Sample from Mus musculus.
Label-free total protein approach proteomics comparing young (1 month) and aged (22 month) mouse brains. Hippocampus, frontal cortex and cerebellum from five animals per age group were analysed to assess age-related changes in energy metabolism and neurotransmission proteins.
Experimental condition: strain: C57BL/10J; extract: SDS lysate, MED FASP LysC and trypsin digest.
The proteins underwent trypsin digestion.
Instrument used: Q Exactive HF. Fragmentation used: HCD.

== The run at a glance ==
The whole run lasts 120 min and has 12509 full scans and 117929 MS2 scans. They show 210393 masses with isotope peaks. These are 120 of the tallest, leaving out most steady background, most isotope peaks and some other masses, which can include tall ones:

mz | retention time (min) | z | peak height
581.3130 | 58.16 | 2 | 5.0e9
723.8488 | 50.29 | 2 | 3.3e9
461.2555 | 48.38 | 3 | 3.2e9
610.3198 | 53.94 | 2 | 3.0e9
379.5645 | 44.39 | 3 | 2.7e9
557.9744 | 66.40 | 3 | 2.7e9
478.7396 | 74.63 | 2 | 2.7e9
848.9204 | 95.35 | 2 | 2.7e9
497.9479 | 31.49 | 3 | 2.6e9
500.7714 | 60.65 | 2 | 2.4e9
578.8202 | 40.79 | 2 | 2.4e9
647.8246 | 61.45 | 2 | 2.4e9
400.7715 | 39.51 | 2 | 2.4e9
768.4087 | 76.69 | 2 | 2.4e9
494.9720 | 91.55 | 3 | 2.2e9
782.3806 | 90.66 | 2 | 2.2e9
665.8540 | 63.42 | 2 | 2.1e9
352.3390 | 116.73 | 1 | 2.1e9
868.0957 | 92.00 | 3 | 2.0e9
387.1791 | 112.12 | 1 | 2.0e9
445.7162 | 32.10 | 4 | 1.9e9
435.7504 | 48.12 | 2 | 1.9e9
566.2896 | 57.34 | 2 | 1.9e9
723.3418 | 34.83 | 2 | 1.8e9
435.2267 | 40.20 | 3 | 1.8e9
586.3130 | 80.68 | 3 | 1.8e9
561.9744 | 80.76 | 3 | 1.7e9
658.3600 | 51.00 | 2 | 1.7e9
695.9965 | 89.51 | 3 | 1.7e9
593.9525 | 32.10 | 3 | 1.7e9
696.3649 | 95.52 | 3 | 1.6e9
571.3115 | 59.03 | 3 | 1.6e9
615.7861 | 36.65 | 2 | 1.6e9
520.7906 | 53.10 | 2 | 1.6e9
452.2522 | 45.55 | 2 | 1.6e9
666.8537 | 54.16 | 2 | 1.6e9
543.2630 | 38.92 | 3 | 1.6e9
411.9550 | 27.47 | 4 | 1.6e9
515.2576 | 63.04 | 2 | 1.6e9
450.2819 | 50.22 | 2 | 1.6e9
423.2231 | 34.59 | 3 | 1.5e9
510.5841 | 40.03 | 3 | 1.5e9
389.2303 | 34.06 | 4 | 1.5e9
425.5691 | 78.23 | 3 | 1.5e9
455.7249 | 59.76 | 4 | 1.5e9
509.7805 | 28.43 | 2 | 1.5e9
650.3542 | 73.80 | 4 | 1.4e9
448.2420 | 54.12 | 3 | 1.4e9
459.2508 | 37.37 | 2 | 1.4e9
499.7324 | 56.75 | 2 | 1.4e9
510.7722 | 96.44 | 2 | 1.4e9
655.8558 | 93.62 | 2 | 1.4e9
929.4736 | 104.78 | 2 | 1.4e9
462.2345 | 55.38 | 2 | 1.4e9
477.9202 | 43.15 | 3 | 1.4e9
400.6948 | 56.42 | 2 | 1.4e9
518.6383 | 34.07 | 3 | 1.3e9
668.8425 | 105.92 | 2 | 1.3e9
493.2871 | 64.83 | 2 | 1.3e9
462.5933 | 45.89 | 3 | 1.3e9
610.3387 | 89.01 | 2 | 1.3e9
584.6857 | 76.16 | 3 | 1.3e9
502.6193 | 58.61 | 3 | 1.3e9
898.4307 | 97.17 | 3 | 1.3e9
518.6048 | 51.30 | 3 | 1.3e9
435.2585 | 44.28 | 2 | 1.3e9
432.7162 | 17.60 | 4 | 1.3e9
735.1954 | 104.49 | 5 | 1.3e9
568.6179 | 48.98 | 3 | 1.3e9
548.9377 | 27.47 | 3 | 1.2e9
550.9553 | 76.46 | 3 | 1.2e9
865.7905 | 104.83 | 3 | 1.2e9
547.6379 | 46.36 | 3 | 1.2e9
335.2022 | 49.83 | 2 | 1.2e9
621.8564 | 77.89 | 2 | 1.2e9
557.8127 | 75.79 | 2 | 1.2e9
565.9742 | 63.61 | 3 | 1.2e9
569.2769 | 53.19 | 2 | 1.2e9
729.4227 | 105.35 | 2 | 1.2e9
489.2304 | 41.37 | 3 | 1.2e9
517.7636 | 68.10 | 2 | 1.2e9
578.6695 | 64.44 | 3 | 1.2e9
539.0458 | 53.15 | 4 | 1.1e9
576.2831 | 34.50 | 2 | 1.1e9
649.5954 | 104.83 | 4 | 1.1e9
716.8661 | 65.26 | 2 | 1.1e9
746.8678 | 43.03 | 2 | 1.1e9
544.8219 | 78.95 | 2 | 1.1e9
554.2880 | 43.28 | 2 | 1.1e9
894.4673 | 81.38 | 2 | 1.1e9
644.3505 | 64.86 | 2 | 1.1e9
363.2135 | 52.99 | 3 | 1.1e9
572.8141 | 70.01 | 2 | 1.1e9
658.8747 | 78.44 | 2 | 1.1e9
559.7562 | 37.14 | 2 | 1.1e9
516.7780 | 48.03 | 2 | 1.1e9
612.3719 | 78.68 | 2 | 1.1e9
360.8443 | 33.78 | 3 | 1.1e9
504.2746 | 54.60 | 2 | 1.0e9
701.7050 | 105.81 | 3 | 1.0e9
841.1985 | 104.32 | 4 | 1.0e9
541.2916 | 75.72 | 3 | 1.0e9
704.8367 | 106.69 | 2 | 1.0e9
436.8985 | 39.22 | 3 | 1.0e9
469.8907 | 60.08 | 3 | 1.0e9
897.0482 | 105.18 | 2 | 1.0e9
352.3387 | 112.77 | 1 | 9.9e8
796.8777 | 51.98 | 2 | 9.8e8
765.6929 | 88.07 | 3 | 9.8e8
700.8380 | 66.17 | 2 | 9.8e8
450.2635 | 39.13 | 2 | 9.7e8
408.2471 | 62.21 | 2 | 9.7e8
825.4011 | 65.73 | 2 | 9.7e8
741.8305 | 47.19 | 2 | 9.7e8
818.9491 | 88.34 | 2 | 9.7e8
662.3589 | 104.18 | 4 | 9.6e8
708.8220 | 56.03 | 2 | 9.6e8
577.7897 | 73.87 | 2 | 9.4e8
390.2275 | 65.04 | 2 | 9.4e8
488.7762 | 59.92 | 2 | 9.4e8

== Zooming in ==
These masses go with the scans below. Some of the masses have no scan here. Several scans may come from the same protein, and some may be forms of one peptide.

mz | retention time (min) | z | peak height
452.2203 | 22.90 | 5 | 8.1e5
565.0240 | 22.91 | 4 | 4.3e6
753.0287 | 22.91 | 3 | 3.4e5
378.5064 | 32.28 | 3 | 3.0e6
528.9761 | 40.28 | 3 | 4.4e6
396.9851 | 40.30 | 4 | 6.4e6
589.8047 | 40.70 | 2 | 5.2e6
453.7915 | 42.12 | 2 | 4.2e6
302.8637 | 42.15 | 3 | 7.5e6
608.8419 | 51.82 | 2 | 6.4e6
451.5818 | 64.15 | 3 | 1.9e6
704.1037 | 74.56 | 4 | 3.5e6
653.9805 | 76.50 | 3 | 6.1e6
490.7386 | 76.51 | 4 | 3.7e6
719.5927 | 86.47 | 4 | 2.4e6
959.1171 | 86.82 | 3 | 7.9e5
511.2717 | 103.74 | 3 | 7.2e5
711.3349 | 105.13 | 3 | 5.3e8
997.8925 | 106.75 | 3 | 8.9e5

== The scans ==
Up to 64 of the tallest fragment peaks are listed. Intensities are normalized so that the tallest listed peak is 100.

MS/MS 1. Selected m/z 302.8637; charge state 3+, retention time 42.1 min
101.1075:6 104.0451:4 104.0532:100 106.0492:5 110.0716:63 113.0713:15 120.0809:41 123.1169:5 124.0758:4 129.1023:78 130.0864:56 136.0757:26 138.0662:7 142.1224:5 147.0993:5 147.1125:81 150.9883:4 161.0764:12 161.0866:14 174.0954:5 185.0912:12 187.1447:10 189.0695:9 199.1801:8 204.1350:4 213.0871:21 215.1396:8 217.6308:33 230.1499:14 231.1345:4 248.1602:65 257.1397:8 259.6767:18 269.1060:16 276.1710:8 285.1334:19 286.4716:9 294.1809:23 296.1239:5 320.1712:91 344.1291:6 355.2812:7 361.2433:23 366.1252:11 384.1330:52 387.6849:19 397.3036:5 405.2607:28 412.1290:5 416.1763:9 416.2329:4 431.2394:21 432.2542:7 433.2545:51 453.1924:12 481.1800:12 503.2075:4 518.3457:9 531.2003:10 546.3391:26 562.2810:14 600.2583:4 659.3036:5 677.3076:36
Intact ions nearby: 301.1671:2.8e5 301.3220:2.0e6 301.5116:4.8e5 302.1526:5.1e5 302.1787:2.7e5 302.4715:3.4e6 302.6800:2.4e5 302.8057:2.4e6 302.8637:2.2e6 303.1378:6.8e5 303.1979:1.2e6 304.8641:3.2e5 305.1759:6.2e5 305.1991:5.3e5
Marked peaks:
320.17: b2
147.11: y1
129.10: y1-H2O
248.16: y2
130.09: y1-NH3
433.25: b3
405.26: a3
136.08: imm(Y)
546.34: b4
361.24: y3
230.15: y2-H2O
518.35: a4
101.11: imm(K)
416.23: b3-NH3
231.13: y2-NH3
Proposed sequence: YRILITK
Certainty: near certain
Other candidates: none found
Looks chimeric with: MPDMHFK, charge 3, m/z 302.47; its peaks: y2 294.18, b3 344.13, y3 431.24, y4 562.28, y5 677.31

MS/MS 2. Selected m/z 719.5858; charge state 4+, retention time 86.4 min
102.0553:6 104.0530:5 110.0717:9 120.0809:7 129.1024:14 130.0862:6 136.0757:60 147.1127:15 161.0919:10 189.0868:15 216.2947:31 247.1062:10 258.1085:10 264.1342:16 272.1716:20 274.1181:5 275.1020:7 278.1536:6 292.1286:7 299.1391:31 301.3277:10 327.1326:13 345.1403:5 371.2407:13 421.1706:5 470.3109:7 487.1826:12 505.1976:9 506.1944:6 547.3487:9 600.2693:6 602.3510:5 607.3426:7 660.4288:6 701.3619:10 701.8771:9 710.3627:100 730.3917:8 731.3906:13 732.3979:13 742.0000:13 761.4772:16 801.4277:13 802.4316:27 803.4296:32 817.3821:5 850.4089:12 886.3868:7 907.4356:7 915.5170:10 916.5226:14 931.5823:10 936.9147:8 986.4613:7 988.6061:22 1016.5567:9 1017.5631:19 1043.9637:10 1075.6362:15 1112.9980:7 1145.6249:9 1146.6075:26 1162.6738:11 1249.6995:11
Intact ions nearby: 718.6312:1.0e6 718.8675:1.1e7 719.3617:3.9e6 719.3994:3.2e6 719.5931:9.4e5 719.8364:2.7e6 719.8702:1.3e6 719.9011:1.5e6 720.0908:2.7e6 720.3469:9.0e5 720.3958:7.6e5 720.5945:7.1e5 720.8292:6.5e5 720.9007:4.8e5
Marked peaks:
136.08: imm(Y)
299.14: a2
147.11: y1
129.10: y1-H2O
742.00: y19+++
327.13: b2
850.41: y22+++
1043.96: y18++
110.07: imm(H)
936.91: y16++
986.46: y17++
886.39: y15++
278.15: y2
102.06: imm(E)
130.09: y1-NH3
104.05: imm(M)
817.38: y21+++
Proposed sequence: YYVLLHDVTSGDEQRAESIYEEMK
Certainty: very likely
Other candidates: none found
Looks chimeric with: QYETLAEMVVPR, charge 2, m/z 718.37; its peaks: y2 272.17, b2 292.13, y3 371.24, b3 421.17, y4 470.31, y6 730.39, y7 801.43

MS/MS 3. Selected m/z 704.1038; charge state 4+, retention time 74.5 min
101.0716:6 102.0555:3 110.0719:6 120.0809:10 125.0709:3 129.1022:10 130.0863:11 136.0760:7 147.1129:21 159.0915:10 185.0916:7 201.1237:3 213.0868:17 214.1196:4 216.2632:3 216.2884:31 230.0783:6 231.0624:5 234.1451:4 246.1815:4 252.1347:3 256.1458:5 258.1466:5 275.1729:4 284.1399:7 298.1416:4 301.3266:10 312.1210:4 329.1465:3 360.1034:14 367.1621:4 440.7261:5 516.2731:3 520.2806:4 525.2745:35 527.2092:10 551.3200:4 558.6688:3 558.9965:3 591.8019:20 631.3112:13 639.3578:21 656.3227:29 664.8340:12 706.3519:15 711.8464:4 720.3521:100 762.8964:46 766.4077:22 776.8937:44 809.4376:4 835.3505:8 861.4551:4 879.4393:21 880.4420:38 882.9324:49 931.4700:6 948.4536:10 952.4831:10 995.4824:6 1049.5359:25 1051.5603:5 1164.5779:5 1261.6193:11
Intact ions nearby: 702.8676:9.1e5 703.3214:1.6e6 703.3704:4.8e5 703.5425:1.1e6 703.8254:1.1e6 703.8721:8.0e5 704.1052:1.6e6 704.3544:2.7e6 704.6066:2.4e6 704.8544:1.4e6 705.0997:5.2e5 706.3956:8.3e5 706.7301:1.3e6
Marked peaks:
720.35: b13++
882.93: b16++
776.89: b14++
525.27: y8++
656.32: b12++
1049.54: y8
766.41: y6
639.36: b6
147.11: y1
591.80: b11++
213.09: internal PD
631.31: y10++
1261.62: y10
130.09: y1-NH3
952.48: y7
159.09: imm(W)
129.10: y1-H2O
185.09: internal PD-CO
284.14: internal PW
136.08: imm(Y)
101.07: imm(Q)
931.47: b17++
256.15: internal PW-CO
1164.58: y9
258.15: y2-NH3
551.32: y4
711.85: b13-NH3++
275.17: y2
298.14: b3-NH3
102.06: imm(E)
516.27: y8-H2O++
Proposed sequence: INSRAPNRASDEQIPDPWSQYLQK
Certainty: near certain
Other candidates: none found

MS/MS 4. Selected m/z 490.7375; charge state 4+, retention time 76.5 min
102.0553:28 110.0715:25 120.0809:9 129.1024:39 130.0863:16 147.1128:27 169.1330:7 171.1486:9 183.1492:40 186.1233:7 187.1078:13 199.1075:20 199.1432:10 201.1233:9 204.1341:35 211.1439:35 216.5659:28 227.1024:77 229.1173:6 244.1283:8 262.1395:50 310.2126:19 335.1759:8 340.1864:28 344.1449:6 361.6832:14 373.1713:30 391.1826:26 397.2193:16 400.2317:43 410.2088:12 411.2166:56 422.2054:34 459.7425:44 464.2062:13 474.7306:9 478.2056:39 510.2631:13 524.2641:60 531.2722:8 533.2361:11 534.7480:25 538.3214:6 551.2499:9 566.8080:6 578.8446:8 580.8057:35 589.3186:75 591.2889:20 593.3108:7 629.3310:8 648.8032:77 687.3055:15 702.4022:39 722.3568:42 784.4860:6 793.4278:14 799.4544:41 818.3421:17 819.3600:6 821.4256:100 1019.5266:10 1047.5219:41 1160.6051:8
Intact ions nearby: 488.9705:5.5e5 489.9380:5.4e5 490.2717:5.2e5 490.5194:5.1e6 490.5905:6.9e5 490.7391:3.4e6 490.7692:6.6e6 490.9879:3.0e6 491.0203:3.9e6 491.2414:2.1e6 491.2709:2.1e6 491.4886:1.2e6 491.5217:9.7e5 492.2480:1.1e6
Marked peaks:
648.80: b11++
478.21: b8++
129.10: y1-H2O
204.13: y2
422.21: y4
102.06: imm(E)
147.11: y1
110.07: imm(H)
534.75: b9++
591.29: b10++
818.34: b7
130.09: y1-NH3
687.31: b6
187.11: a2
533.24: y5-H2O
551.25: y5
335.18: y3
186.12: y2-H2O
Proposed sequence: DVRNSDMHLLDLESMGK
Certainty: near certain
Other candidates: none found
Looks chimeric with: GHRIEEVPELPLVVEDK, charge 4, m/z 490.52; its peaks: y2 262.14, y3 391.18, y5 589.32, b5 593.31, y6 702.40, b6 722.36, y7 799.45, b7 821.43, b9 1047.52, b10 1160.61

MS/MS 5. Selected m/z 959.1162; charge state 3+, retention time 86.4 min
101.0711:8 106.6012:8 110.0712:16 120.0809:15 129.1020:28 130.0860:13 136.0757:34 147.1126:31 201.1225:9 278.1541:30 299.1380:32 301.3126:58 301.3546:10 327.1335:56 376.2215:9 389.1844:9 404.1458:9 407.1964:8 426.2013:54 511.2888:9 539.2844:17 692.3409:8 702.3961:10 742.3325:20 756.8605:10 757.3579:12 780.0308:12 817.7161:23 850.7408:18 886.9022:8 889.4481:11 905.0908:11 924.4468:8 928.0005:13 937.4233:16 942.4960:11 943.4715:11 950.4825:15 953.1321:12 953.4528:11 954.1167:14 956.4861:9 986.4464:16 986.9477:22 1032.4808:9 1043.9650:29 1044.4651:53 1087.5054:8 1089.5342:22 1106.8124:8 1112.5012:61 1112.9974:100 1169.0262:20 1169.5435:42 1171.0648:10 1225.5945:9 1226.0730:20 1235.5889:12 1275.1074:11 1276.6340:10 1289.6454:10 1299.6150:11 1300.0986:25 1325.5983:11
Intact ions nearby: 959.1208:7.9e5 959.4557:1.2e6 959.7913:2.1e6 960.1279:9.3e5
Same neutral mass as scan 2, in a different charge state and at about the same time. Shared peaks include that scan's b2, y1, y2, y17++ and y18++.
Marked peaks:
1113.00: y19++ 13C
1112.50: y19++
327.13: b2
426.20: b3
1044.47: y18++ 13C
136.08: imm(Y)
299.14: a2
147.11: y1
278.15: y2
1043.97: y18++
129.10: y1-H2O
986.95: y17++ 13C
1169.03: y20++
1226.07: b21-H2O++
539.28: b4
986.45: y17++
110.07: imm(H)
130.09: y1-NH3
757.36: y12++ 13C
953.13: p-H2O+++
953.45: p-NH3+++
1275.11: y22++
1299.62: b22++
756.86: y12++
389.18: y3-H2O
511.29: a4
201.12: internal VT
1032.48: b18++
1225.59: y21++
376.22: internal YVL
101.07: imm(Q)
692.34: y11++
924.45: b16++
407.20: y3
Proposed sequence: YYVLLHDVTSGDEQRAESIYEEMK
Certainty: near certain
Other candidates: none found

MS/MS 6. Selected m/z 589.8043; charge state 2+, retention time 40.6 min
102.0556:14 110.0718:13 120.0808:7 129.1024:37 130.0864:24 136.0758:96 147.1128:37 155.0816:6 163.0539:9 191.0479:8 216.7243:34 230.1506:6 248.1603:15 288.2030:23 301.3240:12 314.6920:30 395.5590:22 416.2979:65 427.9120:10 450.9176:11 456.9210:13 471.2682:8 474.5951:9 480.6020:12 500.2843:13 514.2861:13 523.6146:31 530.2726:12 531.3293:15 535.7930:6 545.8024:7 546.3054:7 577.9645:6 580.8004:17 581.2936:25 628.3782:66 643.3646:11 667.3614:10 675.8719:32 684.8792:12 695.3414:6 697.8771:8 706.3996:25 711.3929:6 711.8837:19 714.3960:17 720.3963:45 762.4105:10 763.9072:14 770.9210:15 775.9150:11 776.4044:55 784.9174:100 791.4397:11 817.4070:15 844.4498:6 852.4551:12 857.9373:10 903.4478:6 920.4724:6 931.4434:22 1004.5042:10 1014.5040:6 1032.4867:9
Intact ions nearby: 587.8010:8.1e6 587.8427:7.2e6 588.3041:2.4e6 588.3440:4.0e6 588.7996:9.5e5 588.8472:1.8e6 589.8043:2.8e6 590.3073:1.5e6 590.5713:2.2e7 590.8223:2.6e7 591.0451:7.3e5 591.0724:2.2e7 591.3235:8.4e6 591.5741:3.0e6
Marked peaks:
147.11: y1
129.10: y1-H2O
581.29: p-NH3++
130.09: y1-NH3
931.44: b8
580.80: p-H2O++
714.40: b6
817.41: b7
248.16: y2
102.06: imm(E)
530.27: b4
643.36: b5
1004.50: y9-H2O
1032.49: b9
903.45: a8
1014.50: b9-H2O
230.15: y2-H2O
Proposed sequence: RLMELACNTK
Certainty: near certain
Other candidates: none found

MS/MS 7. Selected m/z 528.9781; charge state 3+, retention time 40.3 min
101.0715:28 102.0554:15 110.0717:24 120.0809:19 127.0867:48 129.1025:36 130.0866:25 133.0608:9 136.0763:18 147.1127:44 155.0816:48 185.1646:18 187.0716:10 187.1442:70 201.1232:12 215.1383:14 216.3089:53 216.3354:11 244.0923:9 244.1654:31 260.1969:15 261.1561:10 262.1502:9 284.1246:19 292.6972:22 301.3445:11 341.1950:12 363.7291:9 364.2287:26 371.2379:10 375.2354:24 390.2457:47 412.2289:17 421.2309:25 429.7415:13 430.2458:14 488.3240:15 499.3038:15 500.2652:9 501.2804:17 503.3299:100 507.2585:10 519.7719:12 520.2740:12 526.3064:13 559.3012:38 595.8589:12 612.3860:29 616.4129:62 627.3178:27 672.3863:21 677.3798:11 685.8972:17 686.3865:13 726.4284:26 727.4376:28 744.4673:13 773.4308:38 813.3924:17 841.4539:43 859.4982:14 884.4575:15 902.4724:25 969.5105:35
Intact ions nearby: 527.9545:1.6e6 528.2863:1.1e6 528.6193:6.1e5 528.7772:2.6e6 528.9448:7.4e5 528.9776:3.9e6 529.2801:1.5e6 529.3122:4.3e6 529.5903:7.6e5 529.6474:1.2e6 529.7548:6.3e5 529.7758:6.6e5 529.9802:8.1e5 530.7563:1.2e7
Marked peaks:
503.33: y4
187.14: a2
616.41: y5
390.25: y3
147.11: y1
841.45: b7
129.10: y1-H2O
969.51: b8
612.39: b5
727.44: y6-NH3
101.07: imm(Q)
726.43: b6
364.23: y6-NH3++
130.09: y1-NH3
421.23: b7++
412.23: b7-H2O++
685.90: y11++
499.30: b4
430.25: y7++
215.14: b2
859.50: y7
744.47: y6
201.12: internal IS
677.38: y11-NH3++
371.24: b3
244.09: internal DQ
363.73: y6-H2O++
Proposed sequence: TIRQLNDQLISRK
Certainty: near certain
Other candidates: none found

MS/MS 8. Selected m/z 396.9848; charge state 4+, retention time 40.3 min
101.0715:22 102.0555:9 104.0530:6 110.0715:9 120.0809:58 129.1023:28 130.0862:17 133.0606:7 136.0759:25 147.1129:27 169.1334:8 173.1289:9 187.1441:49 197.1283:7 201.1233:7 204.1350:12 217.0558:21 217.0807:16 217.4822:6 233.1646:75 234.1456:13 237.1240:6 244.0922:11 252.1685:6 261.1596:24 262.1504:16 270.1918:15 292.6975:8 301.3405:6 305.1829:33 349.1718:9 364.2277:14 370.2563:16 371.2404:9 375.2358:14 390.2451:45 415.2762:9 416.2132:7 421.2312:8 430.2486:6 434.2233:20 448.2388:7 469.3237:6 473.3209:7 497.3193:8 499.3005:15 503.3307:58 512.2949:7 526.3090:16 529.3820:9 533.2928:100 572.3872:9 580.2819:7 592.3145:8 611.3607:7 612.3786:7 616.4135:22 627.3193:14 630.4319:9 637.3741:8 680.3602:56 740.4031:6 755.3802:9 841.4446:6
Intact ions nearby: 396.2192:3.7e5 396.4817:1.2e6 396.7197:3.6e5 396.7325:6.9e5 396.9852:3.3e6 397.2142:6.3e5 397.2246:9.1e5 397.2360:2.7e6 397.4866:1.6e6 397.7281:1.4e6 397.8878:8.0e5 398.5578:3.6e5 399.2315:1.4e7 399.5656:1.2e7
Same neutral mass as scan 7, in a different charge state and at about the same time. Recurring here: scan 7's b5, b7, b7++, y1, y3, y4, y5 and y7++.
Marked peaks:
533.29: b9-NH3++
503.33: y4
187.14: a2
390.25: y3
129.10: y1-H2O
147.11: y1
616.41: y5
101.07: imm(Q)
130.09: y1-NH3
499.30: b4
364.23: y6-NH3++
371.24: b3
421.23: b7++
512.29: internal RQLN
197.13: b2-H2O
612.38: b5
841.44: b7
252.17: y4++
430.25: y7++
Proposed sequence: TIRQLNDQLISRK
Certainty: near certain
Other candidates: none found
Looks chimeric with: RGLAVNMVDSK, charge 3, m/z 397.21; its peaks: y2 234.15, y3 349.17, y4 448.24, b5 497.32, b6 611.36

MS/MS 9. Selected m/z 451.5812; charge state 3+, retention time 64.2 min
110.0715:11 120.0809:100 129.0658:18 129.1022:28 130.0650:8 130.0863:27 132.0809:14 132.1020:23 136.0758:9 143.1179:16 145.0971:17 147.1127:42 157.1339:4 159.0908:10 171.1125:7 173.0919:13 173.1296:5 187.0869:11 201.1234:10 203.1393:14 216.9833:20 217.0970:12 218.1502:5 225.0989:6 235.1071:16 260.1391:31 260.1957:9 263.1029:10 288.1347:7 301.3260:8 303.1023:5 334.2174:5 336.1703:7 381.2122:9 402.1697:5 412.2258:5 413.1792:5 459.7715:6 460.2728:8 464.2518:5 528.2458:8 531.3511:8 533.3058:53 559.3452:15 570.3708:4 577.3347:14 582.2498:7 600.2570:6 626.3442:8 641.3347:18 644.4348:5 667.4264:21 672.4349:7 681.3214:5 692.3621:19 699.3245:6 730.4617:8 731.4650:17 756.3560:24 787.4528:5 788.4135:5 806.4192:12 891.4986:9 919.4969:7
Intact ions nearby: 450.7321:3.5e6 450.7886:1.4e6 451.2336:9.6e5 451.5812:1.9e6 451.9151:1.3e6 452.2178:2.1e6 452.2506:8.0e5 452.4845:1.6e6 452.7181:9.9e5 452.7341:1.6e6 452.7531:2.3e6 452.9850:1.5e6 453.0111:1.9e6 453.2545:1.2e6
Marked peaks:
120.08: imm(F)
533.31: y9++
147.11: y1
260.14: a2
129.10: y1-H2O
130.09: y1-NH3
159.09: imm(W)
260.20: y2
626.34: y10++
288.13: b2
459.77: y8++
Proposed sequence: TWFNRTLSSIK
Certainty: near certain
Other candidates: none found

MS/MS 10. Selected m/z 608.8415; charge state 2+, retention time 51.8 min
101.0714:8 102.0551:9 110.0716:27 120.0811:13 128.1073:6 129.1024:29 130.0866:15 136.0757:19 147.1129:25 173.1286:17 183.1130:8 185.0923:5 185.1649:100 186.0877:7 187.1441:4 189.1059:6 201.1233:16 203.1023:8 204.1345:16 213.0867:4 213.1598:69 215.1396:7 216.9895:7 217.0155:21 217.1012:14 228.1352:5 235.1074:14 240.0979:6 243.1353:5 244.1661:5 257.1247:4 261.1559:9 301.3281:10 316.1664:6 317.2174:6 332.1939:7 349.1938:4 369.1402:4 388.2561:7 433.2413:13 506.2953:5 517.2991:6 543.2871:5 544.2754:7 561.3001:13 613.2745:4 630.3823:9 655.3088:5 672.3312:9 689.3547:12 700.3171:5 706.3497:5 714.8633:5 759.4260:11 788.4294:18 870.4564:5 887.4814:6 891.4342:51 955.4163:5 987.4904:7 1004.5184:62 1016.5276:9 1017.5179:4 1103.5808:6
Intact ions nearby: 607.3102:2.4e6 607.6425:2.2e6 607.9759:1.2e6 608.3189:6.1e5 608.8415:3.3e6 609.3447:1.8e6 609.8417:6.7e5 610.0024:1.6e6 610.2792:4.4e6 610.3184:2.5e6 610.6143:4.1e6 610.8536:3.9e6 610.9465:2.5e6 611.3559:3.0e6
Marked peaks:
185.16: a2
213.16: b2
1004.52: y9
891.43: y8
129.10: y1-H2O
147.11: y1
788.43: y7
130.09: y1-NH3
217.10: internal IC
561.30: y5
433.24: y4
689.35: y6
261.16: y2
672.33: y6-NH3
101.07: imm(Q)
544.28: y5-NH3
186.09: internal AN
332.19: y3
987.49: y9-NH3
316.17: internal VIC
1103.58: y10
189.11: internal IC-CO
228.14: internal VQ
543.29: y5-H2O
257.12: internal QQ
Proposed sequence: IVICVQQTANK
Certainty: near certain
Other candidates: none found

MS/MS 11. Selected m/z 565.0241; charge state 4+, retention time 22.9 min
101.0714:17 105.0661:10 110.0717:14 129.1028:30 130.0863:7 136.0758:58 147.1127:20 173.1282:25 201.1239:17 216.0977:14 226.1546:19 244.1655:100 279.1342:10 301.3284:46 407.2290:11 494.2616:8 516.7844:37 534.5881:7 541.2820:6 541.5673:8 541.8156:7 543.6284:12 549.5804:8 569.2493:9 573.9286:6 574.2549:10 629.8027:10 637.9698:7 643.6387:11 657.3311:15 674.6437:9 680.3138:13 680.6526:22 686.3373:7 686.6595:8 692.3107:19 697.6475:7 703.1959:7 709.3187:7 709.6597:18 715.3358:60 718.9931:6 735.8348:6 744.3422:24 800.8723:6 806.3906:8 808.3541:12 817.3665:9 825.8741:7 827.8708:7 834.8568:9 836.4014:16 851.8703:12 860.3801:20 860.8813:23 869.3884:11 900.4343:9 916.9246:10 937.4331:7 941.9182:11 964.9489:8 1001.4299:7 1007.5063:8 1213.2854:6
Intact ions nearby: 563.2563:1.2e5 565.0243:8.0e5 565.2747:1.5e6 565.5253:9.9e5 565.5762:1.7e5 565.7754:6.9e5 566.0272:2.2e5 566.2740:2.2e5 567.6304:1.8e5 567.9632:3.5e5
Marked peaks:
244.17: y2
715.34: y17+++
136.08: imm(Y)
129.10: y1-H2O
173.13: a2
147.11: y1
226.15: y2-H2O
201.12: b2
101.07: imm(Q)
836.40: y13++
657.33: y5
216.10: internal SQ
110.07: imm(H)
643.64: y15+++
407.23: y3
916.92: b15-H2O++
900.43: y14++
569.25: y9++
964.95: y15++
494.26: y4
130.09: y1-NH3
800.87: b13++
Proposed sequence: LSQEQHRIQHNNDYSYPK
Certainty: near certain
Other candidates: none found

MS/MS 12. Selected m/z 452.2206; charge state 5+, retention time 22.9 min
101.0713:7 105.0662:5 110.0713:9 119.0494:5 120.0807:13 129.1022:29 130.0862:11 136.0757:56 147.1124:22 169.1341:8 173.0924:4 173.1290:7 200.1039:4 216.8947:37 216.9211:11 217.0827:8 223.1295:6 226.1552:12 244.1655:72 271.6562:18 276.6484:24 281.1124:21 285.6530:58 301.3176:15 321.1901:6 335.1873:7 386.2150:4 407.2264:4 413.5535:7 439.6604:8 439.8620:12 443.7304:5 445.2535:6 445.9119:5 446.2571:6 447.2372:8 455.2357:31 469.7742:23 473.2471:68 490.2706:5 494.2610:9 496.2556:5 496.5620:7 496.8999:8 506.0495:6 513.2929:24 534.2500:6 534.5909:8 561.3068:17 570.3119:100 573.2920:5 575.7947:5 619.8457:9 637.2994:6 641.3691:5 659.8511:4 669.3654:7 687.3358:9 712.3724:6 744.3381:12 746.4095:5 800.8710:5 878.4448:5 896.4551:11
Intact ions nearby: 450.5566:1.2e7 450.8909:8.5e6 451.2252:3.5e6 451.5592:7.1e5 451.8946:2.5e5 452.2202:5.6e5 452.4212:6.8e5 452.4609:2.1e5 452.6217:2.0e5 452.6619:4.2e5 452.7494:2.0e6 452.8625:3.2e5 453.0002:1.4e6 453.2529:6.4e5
The same neutral mass as scan 11, in a different charge state and at about the same time. Shared peaks include that scan's b13++, y1, y2, y3 and y4.
Marked peaks:
244.17: y2
136.08: imm(Y)
129.10: y1-H2O
147.11: y1
226.16: y2-H2O
130.09: y1-NH3
494.26: y4
110.07: imm(H)
173.13: a2
101.07: imm(Q)
534.25: b13+++
800.87: b13++
407.23: y3
Proposed sequence: LSQEQHRIQHNNDYSYPK
Certainty: very likely
Other candidates: none found

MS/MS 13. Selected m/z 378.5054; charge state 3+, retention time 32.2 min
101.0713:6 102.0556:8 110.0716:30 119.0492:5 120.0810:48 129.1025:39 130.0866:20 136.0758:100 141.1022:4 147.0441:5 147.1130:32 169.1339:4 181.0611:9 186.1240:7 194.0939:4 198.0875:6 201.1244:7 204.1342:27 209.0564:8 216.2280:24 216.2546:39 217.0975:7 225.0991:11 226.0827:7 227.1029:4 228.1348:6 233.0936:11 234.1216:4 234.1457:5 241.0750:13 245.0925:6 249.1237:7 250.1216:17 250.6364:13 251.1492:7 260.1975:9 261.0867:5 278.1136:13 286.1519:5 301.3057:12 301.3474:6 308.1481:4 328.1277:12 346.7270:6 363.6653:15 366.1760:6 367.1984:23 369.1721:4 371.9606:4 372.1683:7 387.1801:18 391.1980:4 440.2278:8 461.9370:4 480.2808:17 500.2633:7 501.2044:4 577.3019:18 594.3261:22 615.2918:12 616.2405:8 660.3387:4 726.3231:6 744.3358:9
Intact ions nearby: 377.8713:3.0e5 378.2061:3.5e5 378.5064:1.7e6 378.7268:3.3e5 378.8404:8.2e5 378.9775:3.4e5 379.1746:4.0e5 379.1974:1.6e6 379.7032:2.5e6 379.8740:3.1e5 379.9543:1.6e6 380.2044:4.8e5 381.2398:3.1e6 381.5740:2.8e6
Marked peaks:
120.08: imm(F)
129.10: y1-H2O
147.11: y1
110.07: imm(H)
130.09: y1-NH3
387.18: y3
250.12: y2
363.67: y6-H2O++
250.64: y4++
615.29: y5
225.10: b2-H2O
233.09: y2-NH3
744.34: y6
616.24: b5-H2O
102.06: imm(E)
226.08: b2-NH3
372.17: b3-H2O
500.26: y4
366.18: internal DLH
726.32: y6-H2O
101.07: a1
194.09: y3++
369.17: y3-H2O
308.15: y5++
501.20: b4-H2O
Proposed sequence: QNFEDLHCK
Certainty: near certain
Other candidates: none found

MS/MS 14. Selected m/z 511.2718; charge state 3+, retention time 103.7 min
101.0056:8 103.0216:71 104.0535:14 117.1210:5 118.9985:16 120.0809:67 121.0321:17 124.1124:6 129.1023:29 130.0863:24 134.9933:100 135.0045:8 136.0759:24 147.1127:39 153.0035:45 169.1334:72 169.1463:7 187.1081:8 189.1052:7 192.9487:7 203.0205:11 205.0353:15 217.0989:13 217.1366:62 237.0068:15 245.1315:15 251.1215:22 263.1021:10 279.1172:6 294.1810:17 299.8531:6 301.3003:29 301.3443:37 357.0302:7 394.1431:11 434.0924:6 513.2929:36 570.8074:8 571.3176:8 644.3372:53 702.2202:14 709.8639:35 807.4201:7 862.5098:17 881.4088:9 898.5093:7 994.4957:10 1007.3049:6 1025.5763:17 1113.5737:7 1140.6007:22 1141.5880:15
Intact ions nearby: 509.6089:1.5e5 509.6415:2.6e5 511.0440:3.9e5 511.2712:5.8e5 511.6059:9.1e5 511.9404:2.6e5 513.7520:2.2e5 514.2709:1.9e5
Marked peaks:
120.08: imm(F)
217.14: a2
644.34: y10++
147.11: y1
513.29: y8++
709.86: y11++
129.10: y1-H2O
136.08: imm(Y)
130.09: y1-NH3
1140.60: y9
1025.58: y8
862.51: y7
294.18: y2
245.13: b2
104.05: imm(M)
394.14: internal MFD
570.81: y9++
Proposed sequence: IMFDYGLRELFK
Certainty: near certain
Other candidates: none found

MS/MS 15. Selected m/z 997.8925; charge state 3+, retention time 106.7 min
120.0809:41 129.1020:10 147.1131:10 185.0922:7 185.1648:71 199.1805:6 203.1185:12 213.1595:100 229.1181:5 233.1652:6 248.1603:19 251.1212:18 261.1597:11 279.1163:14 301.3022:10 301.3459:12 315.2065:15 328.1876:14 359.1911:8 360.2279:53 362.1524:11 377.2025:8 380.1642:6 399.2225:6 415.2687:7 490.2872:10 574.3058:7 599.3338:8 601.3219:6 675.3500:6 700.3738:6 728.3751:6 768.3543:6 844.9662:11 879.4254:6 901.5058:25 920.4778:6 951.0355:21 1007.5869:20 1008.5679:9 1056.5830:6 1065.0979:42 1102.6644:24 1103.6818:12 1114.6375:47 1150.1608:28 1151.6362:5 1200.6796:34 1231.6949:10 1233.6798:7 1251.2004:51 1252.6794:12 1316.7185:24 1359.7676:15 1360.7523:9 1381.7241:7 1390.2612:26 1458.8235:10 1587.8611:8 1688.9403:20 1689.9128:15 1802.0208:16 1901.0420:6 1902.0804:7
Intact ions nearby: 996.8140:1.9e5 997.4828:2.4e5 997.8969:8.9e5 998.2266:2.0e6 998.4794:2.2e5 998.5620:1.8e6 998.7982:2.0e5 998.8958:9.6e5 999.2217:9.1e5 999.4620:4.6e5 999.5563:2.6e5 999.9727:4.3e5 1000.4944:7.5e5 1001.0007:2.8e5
Marked peaks:
213.16: b2
185.16: a2
360.23: b3
1251.20: y22++
1114.64: y19++
1065.10: y18++
120.08: imm(F)
1200.68: y21++
1150.16: y20++
1390.26: y24++
901.51: y15++
1316.72: y23++
1102.66: y9
951.04: y16++
1007.59: y17++
1688.94: y14
248.16: y2
251.12: internal FM-CO
1802.02: y15
1359.77: y11
279.12: internal FM
328.19: internal VDL
844.97: y14++
261.16: internal LF
362.15: internal FMT-H2O
1458.82: y12
1231.69: y10
490.29: y4
147.11: y1
129.10: y1-H2O
359.19: y3-H2O
377.20: y3
1587.86: y13
1381.72: y24-NH3++
574.31: b5-H2O
675.35: b6-H2O
399.22: internal AVDL
1056.58: y18-NH3++
380.16: internal FMT
233.17: internal LF-CO
229.12: internal DL
Proposed sequence: VLFMTTAVDLVITEVQEPVRFLLETK
Certainty: very likely
Other candidates: none found

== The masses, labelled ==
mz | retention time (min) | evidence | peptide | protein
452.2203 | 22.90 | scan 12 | LSQEQHRIQHNNDYSYPK | Trappc8
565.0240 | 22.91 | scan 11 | LSQEQHRIQHNNDYSYPK | Trappc8
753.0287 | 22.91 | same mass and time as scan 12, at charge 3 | LSQEQHRIQHNNDYSYPK | Trappc8
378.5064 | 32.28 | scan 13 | QNFEDLHCK | Rabgap1
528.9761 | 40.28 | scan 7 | TIRQLNDQLISRK | Trappc8
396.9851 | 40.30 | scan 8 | TIRQLNDQLISRK | Trappc8
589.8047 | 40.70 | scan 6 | RLMELACNTK | Rabgap1
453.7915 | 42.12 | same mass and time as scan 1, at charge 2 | YRILITK | Rabgap1 (or a close relative)
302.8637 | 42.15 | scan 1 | YRILITK | Rabgap1 (or a close relative)
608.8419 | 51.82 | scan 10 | IVICVQQTANK | Rabgap1
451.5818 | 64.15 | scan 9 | TWFNRTLSSIK | Rabgap1
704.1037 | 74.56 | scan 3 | INSRAPNRASDEQIPDPWSQYLQK | Trappc8
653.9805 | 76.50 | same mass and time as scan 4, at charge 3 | DVRNSDMHLLDLESMGK | Rabgap1
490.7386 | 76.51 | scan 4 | DVRNSDMHLLDLESMGK | Rabgap1
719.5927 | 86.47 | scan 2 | YYVLLHDVTSGDEQRAESIYEEMK | Trappc8
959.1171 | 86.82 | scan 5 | YYVLLHDVTSGDEQRAESIYEEMK | Trappc8
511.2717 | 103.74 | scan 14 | IMFDYGLRELFK | Rabgap1
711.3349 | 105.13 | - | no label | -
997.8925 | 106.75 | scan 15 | VLFMTTAVDLVITEVQEPVRFLLETK | Rabgap1

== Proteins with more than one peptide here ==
- Scans 1, 4, 6, 9, 10, 13, 14 and 15: 8 peptides of Rab GTPase-activating protein 1 (Rabgap1, A2AWA9). These scans cover residues 324-334, 351-367, 399-424, 587-593, 669-689, 794-803 and 1043-1053 of its 1064 residues. 1 of the peptides could also come from a close relative.
- Scans 2, 3, 5, 7, 8, 11 and 12: 4 peptides of Trafficking protein particle complex 8 (Trappc8, A0A286YCX6). These scans cover residues 166-183, 192-215, 228-251 and 367-379 of its 1437 residues.